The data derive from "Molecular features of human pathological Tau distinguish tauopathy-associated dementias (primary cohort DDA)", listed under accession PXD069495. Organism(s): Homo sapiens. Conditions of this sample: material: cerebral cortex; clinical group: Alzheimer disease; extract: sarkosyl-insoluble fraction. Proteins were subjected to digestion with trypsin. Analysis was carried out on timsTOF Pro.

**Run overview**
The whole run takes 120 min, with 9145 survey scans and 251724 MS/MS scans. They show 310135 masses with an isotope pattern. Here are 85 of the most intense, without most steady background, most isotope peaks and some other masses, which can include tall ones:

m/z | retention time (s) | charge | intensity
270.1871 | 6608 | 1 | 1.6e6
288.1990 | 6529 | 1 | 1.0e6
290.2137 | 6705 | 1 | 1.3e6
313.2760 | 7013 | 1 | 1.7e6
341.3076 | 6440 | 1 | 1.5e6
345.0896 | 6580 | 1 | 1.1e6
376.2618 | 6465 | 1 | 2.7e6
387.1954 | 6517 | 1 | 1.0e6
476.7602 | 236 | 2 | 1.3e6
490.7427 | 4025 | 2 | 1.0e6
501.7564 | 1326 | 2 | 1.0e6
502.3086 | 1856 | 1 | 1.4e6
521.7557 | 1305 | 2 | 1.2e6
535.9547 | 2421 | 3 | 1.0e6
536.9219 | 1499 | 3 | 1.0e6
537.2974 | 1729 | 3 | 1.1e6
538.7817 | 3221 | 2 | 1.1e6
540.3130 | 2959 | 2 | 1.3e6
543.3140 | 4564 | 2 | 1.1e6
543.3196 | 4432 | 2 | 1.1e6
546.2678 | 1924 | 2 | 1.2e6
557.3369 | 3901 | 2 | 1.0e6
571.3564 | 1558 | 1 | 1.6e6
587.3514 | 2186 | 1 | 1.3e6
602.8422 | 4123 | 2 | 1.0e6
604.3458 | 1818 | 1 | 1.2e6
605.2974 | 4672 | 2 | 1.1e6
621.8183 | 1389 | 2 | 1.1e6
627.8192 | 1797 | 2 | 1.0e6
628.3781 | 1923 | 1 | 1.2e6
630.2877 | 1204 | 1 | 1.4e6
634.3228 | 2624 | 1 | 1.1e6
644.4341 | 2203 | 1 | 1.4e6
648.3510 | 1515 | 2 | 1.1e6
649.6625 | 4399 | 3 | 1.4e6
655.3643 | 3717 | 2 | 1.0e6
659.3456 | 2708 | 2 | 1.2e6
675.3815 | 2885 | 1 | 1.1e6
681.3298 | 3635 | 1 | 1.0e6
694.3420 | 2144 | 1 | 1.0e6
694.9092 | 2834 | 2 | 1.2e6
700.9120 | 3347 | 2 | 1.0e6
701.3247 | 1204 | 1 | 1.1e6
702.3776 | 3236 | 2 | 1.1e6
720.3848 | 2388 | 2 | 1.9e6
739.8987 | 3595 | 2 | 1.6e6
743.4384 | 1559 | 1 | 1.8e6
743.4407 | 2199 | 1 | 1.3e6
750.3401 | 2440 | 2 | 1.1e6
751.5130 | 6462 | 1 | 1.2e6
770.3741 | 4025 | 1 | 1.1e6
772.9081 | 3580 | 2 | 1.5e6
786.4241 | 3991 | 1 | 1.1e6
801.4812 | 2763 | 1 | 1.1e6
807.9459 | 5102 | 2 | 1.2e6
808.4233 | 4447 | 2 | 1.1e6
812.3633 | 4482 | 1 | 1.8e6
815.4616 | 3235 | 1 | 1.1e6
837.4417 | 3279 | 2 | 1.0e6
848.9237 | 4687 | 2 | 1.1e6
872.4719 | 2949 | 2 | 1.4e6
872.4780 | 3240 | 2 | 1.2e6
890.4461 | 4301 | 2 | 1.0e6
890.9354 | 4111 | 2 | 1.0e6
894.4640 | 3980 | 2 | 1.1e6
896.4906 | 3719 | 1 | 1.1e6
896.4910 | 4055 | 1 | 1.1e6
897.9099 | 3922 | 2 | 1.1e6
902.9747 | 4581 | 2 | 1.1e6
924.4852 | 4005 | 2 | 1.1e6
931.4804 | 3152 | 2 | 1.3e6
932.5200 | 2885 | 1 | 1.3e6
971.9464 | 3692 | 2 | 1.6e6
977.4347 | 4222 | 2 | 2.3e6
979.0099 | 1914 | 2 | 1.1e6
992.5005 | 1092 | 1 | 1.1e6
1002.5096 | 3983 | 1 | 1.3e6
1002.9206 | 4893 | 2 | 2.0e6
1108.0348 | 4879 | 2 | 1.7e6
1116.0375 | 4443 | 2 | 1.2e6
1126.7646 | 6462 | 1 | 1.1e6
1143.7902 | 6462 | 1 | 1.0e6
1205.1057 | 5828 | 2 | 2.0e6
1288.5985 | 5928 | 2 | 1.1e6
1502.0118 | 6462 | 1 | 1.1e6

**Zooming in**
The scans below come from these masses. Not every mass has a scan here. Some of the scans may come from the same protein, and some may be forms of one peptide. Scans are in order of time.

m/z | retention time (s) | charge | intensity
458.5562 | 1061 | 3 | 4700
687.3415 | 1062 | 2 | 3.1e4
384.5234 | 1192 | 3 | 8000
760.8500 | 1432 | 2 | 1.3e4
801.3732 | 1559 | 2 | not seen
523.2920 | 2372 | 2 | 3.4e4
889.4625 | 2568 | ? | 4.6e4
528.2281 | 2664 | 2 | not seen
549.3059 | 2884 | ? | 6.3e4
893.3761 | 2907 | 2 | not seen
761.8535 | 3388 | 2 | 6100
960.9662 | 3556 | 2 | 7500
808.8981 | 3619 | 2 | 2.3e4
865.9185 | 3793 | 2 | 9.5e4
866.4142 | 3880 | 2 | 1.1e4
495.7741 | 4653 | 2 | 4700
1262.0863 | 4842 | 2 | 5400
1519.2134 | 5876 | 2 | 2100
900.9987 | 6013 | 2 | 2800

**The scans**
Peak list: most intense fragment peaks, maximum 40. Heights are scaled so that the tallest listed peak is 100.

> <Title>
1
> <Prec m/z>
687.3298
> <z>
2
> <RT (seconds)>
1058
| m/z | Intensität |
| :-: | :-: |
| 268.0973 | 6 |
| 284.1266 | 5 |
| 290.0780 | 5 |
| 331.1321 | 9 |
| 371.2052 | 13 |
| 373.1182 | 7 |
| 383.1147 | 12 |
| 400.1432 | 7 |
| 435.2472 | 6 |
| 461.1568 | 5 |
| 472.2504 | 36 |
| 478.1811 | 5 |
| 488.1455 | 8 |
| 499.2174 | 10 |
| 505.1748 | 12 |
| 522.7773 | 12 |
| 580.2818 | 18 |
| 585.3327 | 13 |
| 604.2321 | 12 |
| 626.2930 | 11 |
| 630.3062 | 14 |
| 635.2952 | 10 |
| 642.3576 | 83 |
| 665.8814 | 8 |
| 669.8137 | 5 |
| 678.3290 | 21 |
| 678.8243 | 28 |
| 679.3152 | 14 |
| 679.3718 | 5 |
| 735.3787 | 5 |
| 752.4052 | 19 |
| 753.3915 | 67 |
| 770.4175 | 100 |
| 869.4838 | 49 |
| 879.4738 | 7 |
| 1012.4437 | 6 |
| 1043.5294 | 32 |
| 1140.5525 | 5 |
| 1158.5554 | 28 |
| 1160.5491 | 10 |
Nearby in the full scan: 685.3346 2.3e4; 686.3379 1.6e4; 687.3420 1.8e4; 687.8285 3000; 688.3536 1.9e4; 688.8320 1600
Candidate sequences:
1) NTDC(pam)VQGLTHSK - very strong, 99%
Annotated peaks: 770.4175 = y7+, 642.3576 = y6+, 753.3915 = y7-NH3+, 869.4838 = y8+, 472.2504 = y4+, 1043.5294 = y9+, 1158.5554 = y10+, 678.8243 = p-NH3++, 678.3290 = p-H2O++, 752.4052 = y7-H2O+, 630.3062 = y11++, 371.2052 = y3+, 585.3327 = y5+, 505.1748 = b4+, 604.2321 = b5+, 488.1455 = b4-NH3+, 435.2472 = y8++, 1140.5525 = y10-H2O+, 290.0780 = int DC(pam)

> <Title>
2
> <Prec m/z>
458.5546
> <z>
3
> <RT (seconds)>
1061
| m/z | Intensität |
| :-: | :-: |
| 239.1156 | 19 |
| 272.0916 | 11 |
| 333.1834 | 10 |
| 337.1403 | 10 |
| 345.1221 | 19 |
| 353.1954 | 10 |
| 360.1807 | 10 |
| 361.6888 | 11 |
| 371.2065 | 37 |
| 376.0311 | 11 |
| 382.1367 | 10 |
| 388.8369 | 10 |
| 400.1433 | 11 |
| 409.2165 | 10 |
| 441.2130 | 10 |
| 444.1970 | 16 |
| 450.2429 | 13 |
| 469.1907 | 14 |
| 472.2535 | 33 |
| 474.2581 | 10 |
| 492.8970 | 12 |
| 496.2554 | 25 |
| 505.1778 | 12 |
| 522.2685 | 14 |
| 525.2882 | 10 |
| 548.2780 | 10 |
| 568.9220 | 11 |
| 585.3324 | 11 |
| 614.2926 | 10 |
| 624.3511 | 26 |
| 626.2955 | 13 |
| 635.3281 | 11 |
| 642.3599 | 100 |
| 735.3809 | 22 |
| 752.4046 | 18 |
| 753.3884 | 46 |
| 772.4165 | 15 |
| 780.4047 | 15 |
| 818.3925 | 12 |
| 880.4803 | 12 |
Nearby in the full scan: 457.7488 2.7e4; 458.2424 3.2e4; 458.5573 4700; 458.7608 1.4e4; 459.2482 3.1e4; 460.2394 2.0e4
Same neutral mass as scan 1, at another charge and at about the same time. The peaks in common include that scan's b4+, y3+, y4+, y5+ and y6+.
Candidate sequences:
1) NTDC(pam)VQGLTHSK - very strong, 99%
Annotated peaks: 642.3599 = y6+, 753.3884 = y7-NH3+, 371.2065 = y3+, 472.2535 = y4+, 624.3511 = y6-H2O+, 239.1156 = int TH, 752.4046 = y7-H2O+, 522.2685 = y9++, 505.1778 = b4+, 585.3324 = y5+, 353.1954 = y3-H2O+

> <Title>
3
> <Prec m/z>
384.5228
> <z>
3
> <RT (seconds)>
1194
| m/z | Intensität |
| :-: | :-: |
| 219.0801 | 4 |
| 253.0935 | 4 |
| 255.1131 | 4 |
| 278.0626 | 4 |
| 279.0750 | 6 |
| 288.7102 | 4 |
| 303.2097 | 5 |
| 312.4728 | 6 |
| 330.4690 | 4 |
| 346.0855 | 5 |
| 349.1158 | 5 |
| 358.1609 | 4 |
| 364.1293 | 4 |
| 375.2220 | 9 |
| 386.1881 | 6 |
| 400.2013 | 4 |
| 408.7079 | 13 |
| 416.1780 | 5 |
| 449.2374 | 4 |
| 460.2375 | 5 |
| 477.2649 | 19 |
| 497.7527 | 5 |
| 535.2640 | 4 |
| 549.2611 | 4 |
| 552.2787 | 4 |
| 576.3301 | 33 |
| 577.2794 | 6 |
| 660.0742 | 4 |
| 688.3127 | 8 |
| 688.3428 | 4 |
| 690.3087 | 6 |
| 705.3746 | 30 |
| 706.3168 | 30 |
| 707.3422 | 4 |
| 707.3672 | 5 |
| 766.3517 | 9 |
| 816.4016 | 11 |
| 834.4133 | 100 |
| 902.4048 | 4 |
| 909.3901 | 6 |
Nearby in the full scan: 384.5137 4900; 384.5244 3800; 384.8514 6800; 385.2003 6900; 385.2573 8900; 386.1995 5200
Candidate sequences:
1) MSVEEVC(pam)RK - very strong, 99%
Annotated peaks: 834.4133 = y6+, 576.3301 = y4+, 705.3746 = y5+, 477.2649 = y3+, 408.7079 = y6-H2O++, 816.4016 = y6-H2O+, 303.2097 = y2+, 460.2375 = y3-NH3+, 358.1609 = int VEE, 688.3428 = y5-NH3+, 219.0801 = b2+

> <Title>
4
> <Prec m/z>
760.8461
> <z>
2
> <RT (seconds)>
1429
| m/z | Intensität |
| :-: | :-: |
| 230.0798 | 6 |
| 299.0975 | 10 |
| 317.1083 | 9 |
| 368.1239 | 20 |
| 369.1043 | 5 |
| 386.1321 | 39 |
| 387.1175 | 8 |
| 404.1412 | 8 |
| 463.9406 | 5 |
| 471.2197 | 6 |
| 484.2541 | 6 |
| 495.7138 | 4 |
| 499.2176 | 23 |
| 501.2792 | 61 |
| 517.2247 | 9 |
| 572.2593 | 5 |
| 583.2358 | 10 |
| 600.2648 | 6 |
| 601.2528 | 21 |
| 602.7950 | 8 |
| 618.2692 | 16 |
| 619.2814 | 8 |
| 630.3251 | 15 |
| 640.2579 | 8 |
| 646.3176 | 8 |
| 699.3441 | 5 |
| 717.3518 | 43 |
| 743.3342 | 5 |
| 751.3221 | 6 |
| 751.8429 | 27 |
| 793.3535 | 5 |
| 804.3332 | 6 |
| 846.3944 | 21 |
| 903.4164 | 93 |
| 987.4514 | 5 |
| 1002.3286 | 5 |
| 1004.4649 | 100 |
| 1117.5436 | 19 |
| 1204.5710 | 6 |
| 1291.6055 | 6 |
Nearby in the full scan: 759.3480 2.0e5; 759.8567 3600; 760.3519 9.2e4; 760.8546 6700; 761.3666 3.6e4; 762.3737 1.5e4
Candidate sequences:
1) DNSSLTGESEPQTR - very strong, 99%
Annotated peaks: 1004.4649 = y9+, 903.4164 = y8+, 501.2792 = y4+, 717.3518 = y6+, 386.1321 = b4-H2O+, 751.8429 = p-H2O++, 499.2176 = b5-H2O+, 846.3944 = y7+, 601.2528 = b6-NH3+, 1117.5436 = y10+, 618.2692 = b6+, 630.3251 = y5+, 299.0975 = b3-H2O+, 517.2247 = b5+, 317.1083 = b3+, 387.1175 = b4-NH3+, 646.3176 = y12++, 404.1412 = b4+, 602.7950 = y11++, 230.0798 = b2+, 484.2541 = y4-NH3+, 600.2648 = b6-H2O+, 1204.5710 = y11+, 804.3332 = b8+, 1291.6055 = y12+, 699.3441 = y6-H2O+, 987.4514 = y9-NH3+

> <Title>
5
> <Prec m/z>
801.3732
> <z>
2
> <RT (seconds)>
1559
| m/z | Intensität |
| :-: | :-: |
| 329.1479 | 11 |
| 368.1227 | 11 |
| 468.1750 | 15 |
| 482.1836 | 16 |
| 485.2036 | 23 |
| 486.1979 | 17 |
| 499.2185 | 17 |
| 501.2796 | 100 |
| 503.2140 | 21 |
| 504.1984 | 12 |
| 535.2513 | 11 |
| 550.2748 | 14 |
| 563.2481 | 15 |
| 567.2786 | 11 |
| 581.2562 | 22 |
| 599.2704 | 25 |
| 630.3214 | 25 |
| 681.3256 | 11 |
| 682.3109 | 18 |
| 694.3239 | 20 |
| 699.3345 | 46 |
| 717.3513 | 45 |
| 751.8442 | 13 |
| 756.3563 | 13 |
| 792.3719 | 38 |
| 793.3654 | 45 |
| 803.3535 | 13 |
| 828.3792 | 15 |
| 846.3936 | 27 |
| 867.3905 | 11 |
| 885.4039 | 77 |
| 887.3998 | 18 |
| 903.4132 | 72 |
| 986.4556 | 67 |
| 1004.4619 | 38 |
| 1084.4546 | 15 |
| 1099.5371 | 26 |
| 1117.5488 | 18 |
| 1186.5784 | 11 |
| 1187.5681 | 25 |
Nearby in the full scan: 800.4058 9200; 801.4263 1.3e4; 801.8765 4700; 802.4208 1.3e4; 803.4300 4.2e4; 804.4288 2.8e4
Against scan 4, this peptide measures about 81.05 Da heavier. The peaks in common include scan 4's y4+, y5+, y6+, y7+ and y8+. Shifted by that mass: scan 4's b6+ to 699.3345 (b7+ here), b8+ to 885.4039 (b9+ here).
Candidate sequences:
1) VDNSSLT(-h2o)GESEPQTR - moderate, 80%
2) VDNSS(-h2o)LTGESEPQTR - very weak, 5%
3) anything else - very weak, 15%
Same sequence; the site is what is uncertain.
Annotated peaks, taking the likeliest candidate: 501.2796 = y4+, 885.4039 = b9+, 903.4132 = y8+, 986.4556 = y9+, 699.3345 = b7+, 717.3513 = y6+, 792.3719 = p-H2O++, 846.3936 = y7+, 1099.5371 = y10+, 599.2704 = b6-NH3+, 630.3214 = y5+, 485.2036 = b5-H2O+, 503.2140 = b5+, 694.3239 = y13++, 682.3109 = b7-NH3+, 1084.4546 = b11-NH3+, 828.3792 = y7-H2O+, 550.2748 = y10++, 756.3563 = b8+, 751.8442 = y14++, 681.3256 = b7-H2O+, 329.1479 = b3+, 1186.5784 = y11+, 867.3905 = b9-H2O+

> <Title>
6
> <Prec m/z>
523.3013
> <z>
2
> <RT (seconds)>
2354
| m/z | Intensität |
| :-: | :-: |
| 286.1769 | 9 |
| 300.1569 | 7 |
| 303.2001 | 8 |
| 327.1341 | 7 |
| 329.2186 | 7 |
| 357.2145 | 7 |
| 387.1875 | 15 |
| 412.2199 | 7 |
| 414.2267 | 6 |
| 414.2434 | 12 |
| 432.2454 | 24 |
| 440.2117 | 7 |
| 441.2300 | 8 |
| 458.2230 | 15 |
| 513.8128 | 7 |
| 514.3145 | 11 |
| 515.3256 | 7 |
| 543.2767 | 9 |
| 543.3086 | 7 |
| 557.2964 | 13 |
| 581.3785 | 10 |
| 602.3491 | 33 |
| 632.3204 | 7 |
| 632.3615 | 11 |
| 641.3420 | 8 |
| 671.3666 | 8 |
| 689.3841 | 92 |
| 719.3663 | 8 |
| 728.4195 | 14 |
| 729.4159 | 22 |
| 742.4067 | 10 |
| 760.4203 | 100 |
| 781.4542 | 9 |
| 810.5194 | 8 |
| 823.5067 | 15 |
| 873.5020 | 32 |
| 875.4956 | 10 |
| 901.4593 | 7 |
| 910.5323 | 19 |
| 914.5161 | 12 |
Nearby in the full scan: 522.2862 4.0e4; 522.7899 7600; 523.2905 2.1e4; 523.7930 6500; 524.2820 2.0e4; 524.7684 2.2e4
Candidate sequences:
1) ATLASGLEVGK - very strong, 99%
Annotated peaks: 760.4203 = y8+, 689.3841 = y7+, 602.3491 = y6+, 873.5020 = y9+, 432.2454 = y4+, 387.1875 = int SGLE, 742.4067 = y8-H2O+, 286.1769 = b3+, 671.3666 = y7-H2O+, 303.2001 = y3+, 300.1569 = int GLE, 357.2145 = b4+, 329.2186 = a4+

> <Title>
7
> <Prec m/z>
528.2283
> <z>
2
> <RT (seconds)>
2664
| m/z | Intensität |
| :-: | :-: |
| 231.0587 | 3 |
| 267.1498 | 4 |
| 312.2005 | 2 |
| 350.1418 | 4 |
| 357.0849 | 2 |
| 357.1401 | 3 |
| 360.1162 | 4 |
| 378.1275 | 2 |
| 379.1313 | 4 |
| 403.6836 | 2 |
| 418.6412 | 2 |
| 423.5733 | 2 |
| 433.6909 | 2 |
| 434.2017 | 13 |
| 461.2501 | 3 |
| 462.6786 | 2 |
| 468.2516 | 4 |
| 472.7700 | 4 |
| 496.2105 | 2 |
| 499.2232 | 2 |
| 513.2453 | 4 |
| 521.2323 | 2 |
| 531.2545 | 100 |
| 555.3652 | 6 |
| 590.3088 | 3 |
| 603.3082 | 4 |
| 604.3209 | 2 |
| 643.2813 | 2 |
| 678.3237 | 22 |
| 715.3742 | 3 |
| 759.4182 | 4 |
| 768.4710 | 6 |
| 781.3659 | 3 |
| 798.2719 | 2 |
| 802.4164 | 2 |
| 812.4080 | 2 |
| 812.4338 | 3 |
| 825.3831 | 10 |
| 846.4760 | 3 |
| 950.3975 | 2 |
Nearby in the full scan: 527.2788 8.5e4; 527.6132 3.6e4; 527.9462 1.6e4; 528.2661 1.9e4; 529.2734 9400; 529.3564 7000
Candidate sequences:
1) DDFFPGSDR - very strong, 98%
Annotated peaks: 531.2545 = y5+, 678.3237 = y6+, 434.2017 = y4+, 825.3831 = y7+, 360.1162 = b3-H2O+, 513.2453 = y5-H2O+, 357.1401 = int PGSD, 231.0587 = b2+, 378.1275 = b3+

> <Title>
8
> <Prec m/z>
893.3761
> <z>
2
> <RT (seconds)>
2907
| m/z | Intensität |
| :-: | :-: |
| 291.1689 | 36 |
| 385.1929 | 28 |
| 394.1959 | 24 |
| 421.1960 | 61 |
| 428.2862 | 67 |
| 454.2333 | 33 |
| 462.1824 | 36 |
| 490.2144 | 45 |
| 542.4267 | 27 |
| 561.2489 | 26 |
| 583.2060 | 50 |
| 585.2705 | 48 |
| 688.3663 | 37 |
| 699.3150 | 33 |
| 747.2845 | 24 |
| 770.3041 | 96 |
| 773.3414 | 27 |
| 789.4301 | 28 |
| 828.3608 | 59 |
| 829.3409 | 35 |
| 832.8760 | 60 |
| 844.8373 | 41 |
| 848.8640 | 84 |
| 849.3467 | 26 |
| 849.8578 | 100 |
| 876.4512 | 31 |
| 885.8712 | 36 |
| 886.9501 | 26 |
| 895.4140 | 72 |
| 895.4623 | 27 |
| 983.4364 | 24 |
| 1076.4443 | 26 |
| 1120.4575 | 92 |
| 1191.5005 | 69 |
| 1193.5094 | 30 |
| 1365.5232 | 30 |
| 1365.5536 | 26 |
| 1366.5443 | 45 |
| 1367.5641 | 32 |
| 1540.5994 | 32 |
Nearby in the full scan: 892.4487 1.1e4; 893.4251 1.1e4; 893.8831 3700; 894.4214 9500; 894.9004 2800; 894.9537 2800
Candidate sequences:
1) VFC(pam)C(pam)AYEENMYGSK - very strong, 99%
Annotated peaks: 770.3041 = y12++, 1120.4575 = y9+, 1191.5005 = y10+, 421.1960 = b3+, 828.3608 = y7+, 583.2060 = int C(pam)C(pam)AY, 585.2705 = y5+, 291.1689 = y3+, 829.3409 = b6+, 454.2333 = y4+, 699.3150 = y6+, 1365.5536 = y11+

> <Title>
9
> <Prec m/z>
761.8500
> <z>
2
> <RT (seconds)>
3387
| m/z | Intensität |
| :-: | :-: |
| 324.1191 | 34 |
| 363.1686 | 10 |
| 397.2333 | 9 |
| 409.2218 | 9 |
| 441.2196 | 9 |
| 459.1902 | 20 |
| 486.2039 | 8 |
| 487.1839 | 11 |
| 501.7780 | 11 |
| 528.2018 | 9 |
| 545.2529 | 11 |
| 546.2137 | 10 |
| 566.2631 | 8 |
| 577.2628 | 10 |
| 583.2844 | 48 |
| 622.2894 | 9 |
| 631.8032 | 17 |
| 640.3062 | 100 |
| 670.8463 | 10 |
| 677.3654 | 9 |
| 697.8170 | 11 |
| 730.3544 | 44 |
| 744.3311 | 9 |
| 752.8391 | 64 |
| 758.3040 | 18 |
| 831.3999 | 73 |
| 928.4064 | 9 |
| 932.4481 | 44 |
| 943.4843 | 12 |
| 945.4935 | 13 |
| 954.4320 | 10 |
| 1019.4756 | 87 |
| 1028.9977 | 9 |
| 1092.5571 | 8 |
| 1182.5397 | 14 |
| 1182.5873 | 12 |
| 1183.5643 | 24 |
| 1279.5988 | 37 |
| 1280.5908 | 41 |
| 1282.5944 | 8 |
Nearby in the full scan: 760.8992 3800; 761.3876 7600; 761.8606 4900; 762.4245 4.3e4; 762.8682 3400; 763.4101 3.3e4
Candidate sequences:
1) QDPYSTTFSSFSR - very strong, 99%
Annotated peaks: 640.3062 = y11++, 1019.4756 = y9+, 831.3999 = y7+, 752.8391 = p-H2O++, 583.2844 = y5+, 730.3544 = y6+, 932.4481 = y8+, 1279.5988 = y11+, 324.1191 = b3-NH3+, 1182.5397 = y10+, 487.1839 = b4-NH3+, 697.8170 = y12++, 409.2218 = y3+, 486.2039 = b4-H2O+, 566.2631 = y5-NH3+

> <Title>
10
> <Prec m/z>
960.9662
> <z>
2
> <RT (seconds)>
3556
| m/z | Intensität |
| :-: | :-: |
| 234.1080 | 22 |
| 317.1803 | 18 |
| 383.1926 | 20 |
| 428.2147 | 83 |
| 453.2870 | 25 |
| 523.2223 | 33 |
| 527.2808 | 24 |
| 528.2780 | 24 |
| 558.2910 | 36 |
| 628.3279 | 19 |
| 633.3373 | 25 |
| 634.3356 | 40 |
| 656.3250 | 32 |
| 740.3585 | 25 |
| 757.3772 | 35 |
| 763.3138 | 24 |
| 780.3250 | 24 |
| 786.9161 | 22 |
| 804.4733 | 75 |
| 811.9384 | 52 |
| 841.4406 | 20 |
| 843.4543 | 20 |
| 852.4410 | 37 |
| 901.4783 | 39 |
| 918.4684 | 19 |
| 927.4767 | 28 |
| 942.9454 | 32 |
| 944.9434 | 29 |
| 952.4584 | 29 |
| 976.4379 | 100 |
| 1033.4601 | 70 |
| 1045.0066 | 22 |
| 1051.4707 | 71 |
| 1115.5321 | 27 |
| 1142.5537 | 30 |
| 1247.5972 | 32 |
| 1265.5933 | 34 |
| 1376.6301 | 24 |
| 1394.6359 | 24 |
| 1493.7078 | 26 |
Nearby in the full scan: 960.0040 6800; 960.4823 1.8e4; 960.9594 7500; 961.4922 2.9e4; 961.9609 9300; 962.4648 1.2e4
Candidate sequences:
1) NLEAVETLGST(-h2o)STIC(pam)SDK - very weak, 10%
2) NLEAVETLGSTST(-h2o)IC(pam)SDK - very weak, 10%
3) NLEAVETLGSTS(-h2o)TIC(pam)SDK - very weak, 10%
4) NLEAVETLGS(-h2o)TSTIC(pam)SDK - very weak, 10%
5) anything else - weak, 60%
Same sequence; the site is what is uncertain.
Annotated peaks, taking the likeliest candidate: 976.4379 = y9-H2O+, 428.2147 = b4+, 1051.4707 = y10+, 1033.4601 = y10-H2O+, 852.4410 = b8-H2O+, 757.3772 = b7+, 1265.5933 = y12+, 523.2223 = y4+, 656.3250 = b6+, 1247.5972 = y12-H2O+, 952.4584 = p-NH3++, 927.4767 = b9+, 1493.7078 = y14+, 740.3585 = b7-NH3+, 1394.6359 = y13+, 527.2808 = b5+, 1376.6301 = y13-H2O+, 628.3279 = a6+

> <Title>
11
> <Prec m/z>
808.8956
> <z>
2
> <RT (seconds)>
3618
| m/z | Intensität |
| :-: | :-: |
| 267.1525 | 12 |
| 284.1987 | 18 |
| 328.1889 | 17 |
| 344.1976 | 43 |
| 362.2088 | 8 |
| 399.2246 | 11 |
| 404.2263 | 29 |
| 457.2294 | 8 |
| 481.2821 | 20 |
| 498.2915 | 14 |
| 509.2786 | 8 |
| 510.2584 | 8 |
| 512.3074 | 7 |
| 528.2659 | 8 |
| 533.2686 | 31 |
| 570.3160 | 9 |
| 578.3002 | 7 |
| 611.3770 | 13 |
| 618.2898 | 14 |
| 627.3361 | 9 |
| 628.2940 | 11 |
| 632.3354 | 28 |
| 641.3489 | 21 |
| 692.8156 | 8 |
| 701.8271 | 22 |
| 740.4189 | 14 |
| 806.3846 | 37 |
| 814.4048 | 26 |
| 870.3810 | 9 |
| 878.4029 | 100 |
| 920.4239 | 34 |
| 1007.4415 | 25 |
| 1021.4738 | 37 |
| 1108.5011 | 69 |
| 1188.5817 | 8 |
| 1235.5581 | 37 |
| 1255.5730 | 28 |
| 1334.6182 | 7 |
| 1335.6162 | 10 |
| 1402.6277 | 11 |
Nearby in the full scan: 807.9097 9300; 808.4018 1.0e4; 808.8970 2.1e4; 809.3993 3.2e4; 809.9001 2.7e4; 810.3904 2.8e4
Candidate sequences:
1) ITFFSTNC(pam)VEGTAR - very strong, 99%
Annotated peaks: 1108.5011 = y10+, 344.1976 = b3-H2O+, 1021.4738 = y9+, 806.3846 = y7+, 920.4239 = y8+, 533.2686 = y5+, 404.2263 = y4+, 1255.5730 = y11+, 632.3354 = y6+, 701.8271 = y12++, 481.2821 = a4+, 1402.6277 = y12+, 628.2940 = y11++, 692.8156 = y12-H2O++, 509.2786 = b4+, 362.2088 = b3+, 578.3002 = b5-H2O+

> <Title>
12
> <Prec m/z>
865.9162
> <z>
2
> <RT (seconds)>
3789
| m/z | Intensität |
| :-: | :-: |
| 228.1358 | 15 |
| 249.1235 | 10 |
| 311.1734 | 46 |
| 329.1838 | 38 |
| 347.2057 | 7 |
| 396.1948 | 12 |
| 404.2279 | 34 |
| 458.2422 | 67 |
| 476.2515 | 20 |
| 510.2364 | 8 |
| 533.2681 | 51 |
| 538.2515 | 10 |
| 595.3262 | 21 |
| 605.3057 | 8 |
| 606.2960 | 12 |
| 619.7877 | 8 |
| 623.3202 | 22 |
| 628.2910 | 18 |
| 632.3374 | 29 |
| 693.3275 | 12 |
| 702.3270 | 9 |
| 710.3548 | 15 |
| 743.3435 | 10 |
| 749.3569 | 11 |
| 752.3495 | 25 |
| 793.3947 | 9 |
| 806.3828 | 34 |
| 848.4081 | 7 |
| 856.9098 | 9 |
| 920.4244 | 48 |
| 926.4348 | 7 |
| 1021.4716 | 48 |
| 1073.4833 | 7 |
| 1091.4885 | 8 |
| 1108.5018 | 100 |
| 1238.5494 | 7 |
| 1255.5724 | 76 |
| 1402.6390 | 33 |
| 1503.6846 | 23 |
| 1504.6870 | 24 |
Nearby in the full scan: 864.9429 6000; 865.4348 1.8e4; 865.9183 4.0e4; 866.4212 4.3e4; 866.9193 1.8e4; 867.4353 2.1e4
Against scan 11, this peptide measures about 114.04 Da heavier. Recurring here: scan 11's y6+, y7+, y8+, y9+, y10+, y11+, y11++ and y12+. Moved by the same mass: that scan's b3+ to 476.2515 (b4+ here), b4+ to 623.3202 (b5+ here).
Candidate sequences:
1) NITFFSTNC(pam)VEGTAR - very strong, 99%
Annotated peaks: 1108.5018 = y10+, 1255.5724 = y11+, 458.2422 = b4-H2O+, 533.2681 = y5+, 920.4244 = y8+, 1021.4716 = y9+, 311.1734 = b3-H2O+, 329.1838 = b3+, 404.2279 = y4+, 806.3828 = y7+, 1402.6390 = y12+, 632.3374 = y6+, 752.3495 = y13++, 1504.6870 = y13+ 13C, 1503.6846 = y13+, 623.3202 = b5+, 595.3262 = a5+, 476.2515 = b4+, 628.2910 = y11++, 228.1358 = b2+, 710.3548 = b6+, 606.2960 = b5-NH3+, 396.1948 = int TFF, 693.3275 = b6-NH3+, 743.3435 = y13-H2O++, 249.1235 = int TF, 793.3947 = b7-H2O+, 856.9098 = p-H2O++, 605.3057 = b5-H2O+, 619.7877 = y11-NH3++, 1091.4885 = y10-NH3+, 347.2057 = y3+, 1238.5494 = y11-NH3+

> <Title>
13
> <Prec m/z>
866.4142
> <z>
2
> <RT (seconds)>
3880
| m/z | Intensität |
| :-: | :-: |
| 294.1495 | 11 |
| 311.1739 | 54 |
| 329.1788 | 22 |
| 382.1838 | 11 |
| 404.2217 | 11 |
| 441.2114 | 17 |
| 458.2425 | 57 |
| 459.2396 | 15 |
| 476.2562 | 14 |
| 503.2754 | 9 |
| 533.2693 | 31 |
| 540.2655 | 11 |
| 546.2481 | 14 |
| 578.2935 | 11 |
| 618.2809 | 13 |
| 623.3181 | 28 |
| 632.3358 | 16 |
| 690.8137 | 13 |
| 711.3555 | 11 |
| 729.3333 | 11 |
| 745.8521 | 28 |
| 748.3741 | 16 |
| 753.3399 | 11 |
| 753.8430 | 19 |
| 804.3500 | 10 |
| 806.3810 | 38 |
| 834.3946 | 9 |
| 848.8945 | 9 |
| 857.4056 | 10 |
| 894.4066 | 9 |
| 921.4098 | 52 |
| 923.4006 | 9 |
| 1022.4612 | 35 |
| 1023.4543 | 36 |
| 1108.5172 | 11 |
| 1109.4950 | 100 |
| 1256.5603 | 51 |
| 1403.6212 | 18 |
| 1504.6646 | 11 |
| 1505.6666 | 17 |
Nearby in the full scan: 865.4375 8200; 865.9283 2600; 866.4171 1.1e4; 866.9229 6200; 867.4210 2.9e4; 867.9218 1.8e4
Relative to scan 12, this peptide measures about 1.00 Da heavier. Recurring here: scan 12's b3+, b4+, b5+, y4+, y5+, y6+ and y7+. Shifted by that mass: scan 12's y8+ to 921.4098, y9+ to 1022.4612, y10+ to 1109.4950, y11+ to 1256.5603, y12+ to 1403.6212.
Candidate sequences:
1) NITFFSTN(deam)C(pam)VEGTAR - very strong, 99%
Annotated peaks: 1109.4950 = y10+, 458.2425 = b4-H2O+, 311.1739 = b3-H2O+, 921.4098 = y8+, 1256.5603 = y11+, 806.3810 = y7+, 1022.4612 = y9+, 533.2693 = y5+, 623.3181 = b5+, 329.1788 = b3+, 1403.6212 = y12+, 1505.6666 = y13+ 13C, 632.3358 = y6+, 476.2562 = b4+, 546.2481 = y10-H2O++, 1504.6646 = y13+, 404.2217 = y4+, 857.4056 = p-H2O++

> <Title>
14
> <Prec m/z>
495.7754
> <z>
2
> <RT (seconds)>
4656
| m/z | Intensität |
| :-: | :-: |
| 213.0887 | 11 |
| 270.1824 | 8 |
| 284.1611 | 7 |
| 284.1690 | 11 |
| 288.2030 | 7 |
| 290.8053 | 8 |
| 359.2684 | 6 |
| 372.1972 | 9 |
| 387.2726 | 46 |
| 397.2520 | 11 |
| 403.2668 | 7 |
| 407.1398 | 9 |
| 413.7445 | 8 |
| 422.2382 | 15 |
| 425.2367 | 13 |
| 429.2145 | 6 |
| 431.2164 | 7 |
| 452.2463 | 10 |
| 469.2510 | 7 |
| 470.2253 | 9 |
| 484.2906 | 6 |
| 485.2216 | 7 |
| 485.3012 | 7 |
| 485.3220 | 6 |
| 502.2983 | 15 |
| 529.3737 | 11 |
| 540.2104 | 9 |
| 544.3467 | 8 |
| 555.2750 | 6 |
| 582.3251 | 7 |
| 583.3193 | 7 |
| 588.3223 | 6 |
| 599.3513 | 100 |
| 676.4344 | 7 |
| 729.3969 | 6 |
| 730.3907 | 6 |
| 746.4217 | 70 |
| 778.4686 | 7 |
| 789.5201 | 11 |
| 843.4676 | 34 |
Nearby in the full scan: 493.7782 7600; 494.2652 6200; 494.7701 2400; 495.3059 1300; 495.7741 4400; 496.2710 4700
Candidate sequences:
1) FPFPDVLR - very strong, 99%
Annotated peaks: 599.3513 = y5+, 746.4217 = y6+, 387.2726 = y3+, 843.4676 = y7+, 422.2382 = y7++, 502.2983 = y4+, 425.2367 = int PDVL, 213.0887 = int PD, 582.3251 = y5-NH3+, 288.2030 = y2+, 729.3969 = y6-NH3+, 484.2906 = y4-H2O+

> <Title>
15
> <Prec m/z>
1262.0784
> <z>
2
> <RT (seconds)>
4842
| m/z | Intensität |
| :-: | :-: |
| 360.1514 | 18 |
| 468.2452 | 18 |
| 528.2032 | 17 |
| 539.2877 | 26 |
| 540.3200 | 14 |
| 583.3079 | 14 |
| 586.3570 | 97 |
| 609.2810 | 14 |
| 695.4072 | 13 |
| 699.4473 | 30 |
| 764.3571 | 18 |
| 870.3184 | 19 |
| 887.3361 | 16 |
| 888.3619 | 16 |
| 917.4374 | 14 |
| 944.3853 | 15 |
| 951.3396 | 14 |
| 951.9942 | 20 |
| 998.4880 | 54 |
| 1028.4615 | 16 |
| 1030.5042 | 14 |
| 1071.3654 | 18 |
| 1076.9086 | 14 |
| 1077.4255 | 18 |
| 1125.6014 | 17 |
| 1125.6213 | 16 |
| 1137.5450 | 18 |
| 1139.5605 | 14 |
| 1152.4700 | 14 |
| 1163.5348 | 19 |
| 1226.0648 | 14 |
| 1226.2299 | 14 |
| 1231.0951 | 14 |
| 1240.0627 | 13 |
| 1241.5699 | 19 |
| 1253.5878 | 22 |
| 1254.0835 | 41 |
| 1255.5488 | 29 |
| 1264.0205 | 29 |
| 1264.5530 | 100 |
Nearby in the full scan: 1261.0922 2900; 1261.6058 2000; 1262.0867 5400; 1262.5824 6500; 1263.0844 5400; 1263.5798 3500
Candidate sequences:
1) YSYNPFDGPNENPEAELPLTAGK - weak, 60%
2) anything else - weak, 40%
Annotated peaks: 586.3570 = y6+, 998.4880 = y19++, 1254.0835 = p-NH3++ 13C, 699.4473 = y7+, 1253.5878 = p-NH3++, 870.3184 = b7-NH3+, 528.2032 = b4+, 1125.6213 = y11+, 944.3853 = b8+

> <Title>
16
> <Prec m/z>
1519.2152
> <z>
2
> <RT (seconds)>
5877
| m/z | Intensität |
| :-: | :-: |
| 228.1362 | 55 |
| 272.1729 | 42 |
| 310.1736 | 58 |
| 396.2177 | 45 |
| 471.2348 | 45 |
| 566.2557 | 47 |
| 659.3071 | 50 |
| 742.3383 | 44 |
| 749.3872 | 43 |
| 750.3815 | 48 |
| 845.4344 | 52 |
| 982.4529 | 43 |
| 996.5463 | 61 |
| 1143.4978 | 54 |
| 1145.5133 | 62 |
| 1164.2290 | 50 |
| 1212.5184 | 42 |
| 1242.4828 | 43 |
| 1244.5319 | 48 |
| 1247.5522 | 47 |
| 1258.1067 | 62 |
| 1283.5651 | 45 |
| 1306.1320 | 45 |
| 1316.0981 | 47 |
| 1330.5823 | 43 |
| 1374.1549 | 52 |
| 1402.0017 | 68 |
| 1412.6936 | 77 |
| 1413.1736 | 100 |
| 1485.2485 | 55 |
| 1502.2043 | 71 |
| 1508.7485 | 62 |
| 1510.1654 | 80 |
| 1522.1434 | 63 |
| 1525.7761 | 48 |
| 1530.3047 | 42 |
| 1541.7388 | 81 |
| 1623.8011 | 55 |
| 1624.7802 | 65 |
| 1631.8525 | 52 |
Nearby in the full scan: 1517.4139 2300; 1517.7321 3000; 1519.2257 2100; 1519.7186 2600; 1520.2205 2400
Candidate sequences:
1) TNPANIEGNAETAQVLGLTPWMDYEFR - weak, 60%
2) anything else - weak, 40%
Annotated peaks: 1623.8011 = b16+, 1143.4978 = y8+, 1244.5319 = y9+, 1283.5651 = b13+, 982.4529 = b10+, 1212.5184 = b12+

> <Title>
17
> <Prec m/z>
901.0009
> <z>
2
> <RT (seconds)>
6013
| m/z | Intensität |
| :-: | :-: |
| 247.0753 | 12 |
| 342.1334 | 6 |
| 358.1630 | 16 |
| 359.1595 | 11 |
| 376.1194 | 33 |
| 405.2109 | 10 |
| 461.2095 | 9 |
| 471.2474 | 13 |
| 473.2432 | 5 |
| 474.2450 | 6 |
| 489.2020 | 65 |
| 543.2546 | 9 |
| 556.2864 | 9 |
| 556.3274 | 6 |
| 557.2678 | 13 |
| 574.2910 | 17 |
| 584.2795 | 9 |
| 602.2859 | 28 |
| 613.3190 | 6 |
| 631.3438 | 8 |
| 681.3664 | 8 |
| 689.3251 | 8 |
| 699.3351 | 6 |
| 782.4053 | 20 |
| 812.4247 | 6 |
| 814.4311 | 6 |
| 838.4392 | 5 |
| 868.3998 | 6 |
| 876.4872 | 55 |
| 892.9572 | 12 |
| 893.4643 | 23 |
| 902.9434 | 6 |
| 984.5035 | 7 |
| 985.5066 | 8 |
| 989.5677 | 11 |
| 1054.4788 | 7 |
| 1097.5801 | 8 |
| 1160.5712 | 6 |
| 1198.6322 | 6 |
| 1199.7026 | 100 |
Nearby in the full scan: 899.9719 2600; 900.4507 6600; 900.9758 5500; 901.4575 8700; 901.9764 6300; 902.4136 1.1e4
Candidate sequences:
1) MDELLPLIPVLEQYK - very strong, 99%
Annotated peaks: 1199.7026 = y10+, 489.2020 = b4+, 876.4872 = y7+, 376.1194 = b3+, 602.2859 = b5+, 574.2910 = a5+, 358.1630 = int DEL, 471.2474 = int DELL, 247.0753 = b2+, 989.5677 = y8+, 461.2095 = a4+, 584.2795 = b5-H2O+, 812.4247 = b7+, 699.3351 = b6+

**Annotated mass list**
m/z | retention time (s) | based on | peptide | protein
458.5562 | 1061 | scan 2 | NTDC(pam)VQGLTHSK | ATP1A3
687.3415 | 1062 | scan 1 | NTDC(pam)VQGLTHSK | ATP1A3
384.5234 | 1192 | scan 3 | MSVEEVC(pam)RK | ATP1A3
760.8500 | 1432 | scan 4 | DNSSLTGESEPQTR | ATP1A3 (or a close relative)
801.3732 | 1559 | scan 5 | VDNSSLT(-h2o)GESEPQTR (site uncertain) | ATP1A3 (or a close relative)
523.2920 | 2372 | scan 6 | ATLASGLEVGK | ATP1A3
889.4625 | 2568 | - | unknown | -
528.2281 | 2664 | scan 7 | DDFFPGSDR | ARL6IP5
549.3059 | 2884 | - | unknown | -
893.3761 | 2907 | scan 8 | VFC(pam)C(pam)AYEENMYGSK | GABBR2
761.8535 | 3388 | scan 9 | QDPYSTTFSSFSR | TBC1D17
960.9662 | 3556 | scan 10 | NLEAVETLGST(-h2o)STIC(pam)SDK (only a guess) | ATP1A3 (or a close relative), if the peptide is right
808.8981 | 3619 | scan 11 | ITFFSTNC(pam)VEGTAR | ATP1A3
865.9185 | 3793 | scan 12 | NITFFSTNC(pam)VEGTAR | ATP1A3
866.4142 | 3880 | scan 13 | NITFFSTN(deam)C(pam)VEGTAR | ATP1A3
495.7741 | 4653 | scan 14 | FPFPDVLR | TBC1D17
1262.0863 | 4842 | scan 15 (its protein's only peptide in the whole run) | YSYNPFDGPNENPEAELPLTAGK (uncertain) | RIMBP2, if the peptide is right (rests on one peptide)
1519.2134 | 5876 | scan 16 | TNPANIEGNAETAQVLGLTPWMDYEFR (uncertain) | CNTN2, if the peptide is right
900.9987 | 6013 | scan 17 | MDELLPLIPVLEQYK | OLFM3

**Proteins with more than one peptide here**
- Scans 1, 2, 3, 4, 5, 6, 11, 12 and 13: 7 peptides of Sodium/potassium-transporting ATPase subunit alpha-3 (ATP1A3, P13637). These scans cover residues 36-44, 46-57, 203-217, 231-245 and 261-271 of its 1013 residues. 2 of the peptides could also come from a close relative. Scan 10 may belong here too.
- Scans 9 and 14: 2 peptides of TBC1 domain family member 17 (TBC1D17, Q9HA65). These scans cover residues 217-229 and 504-511 of its 648 residues.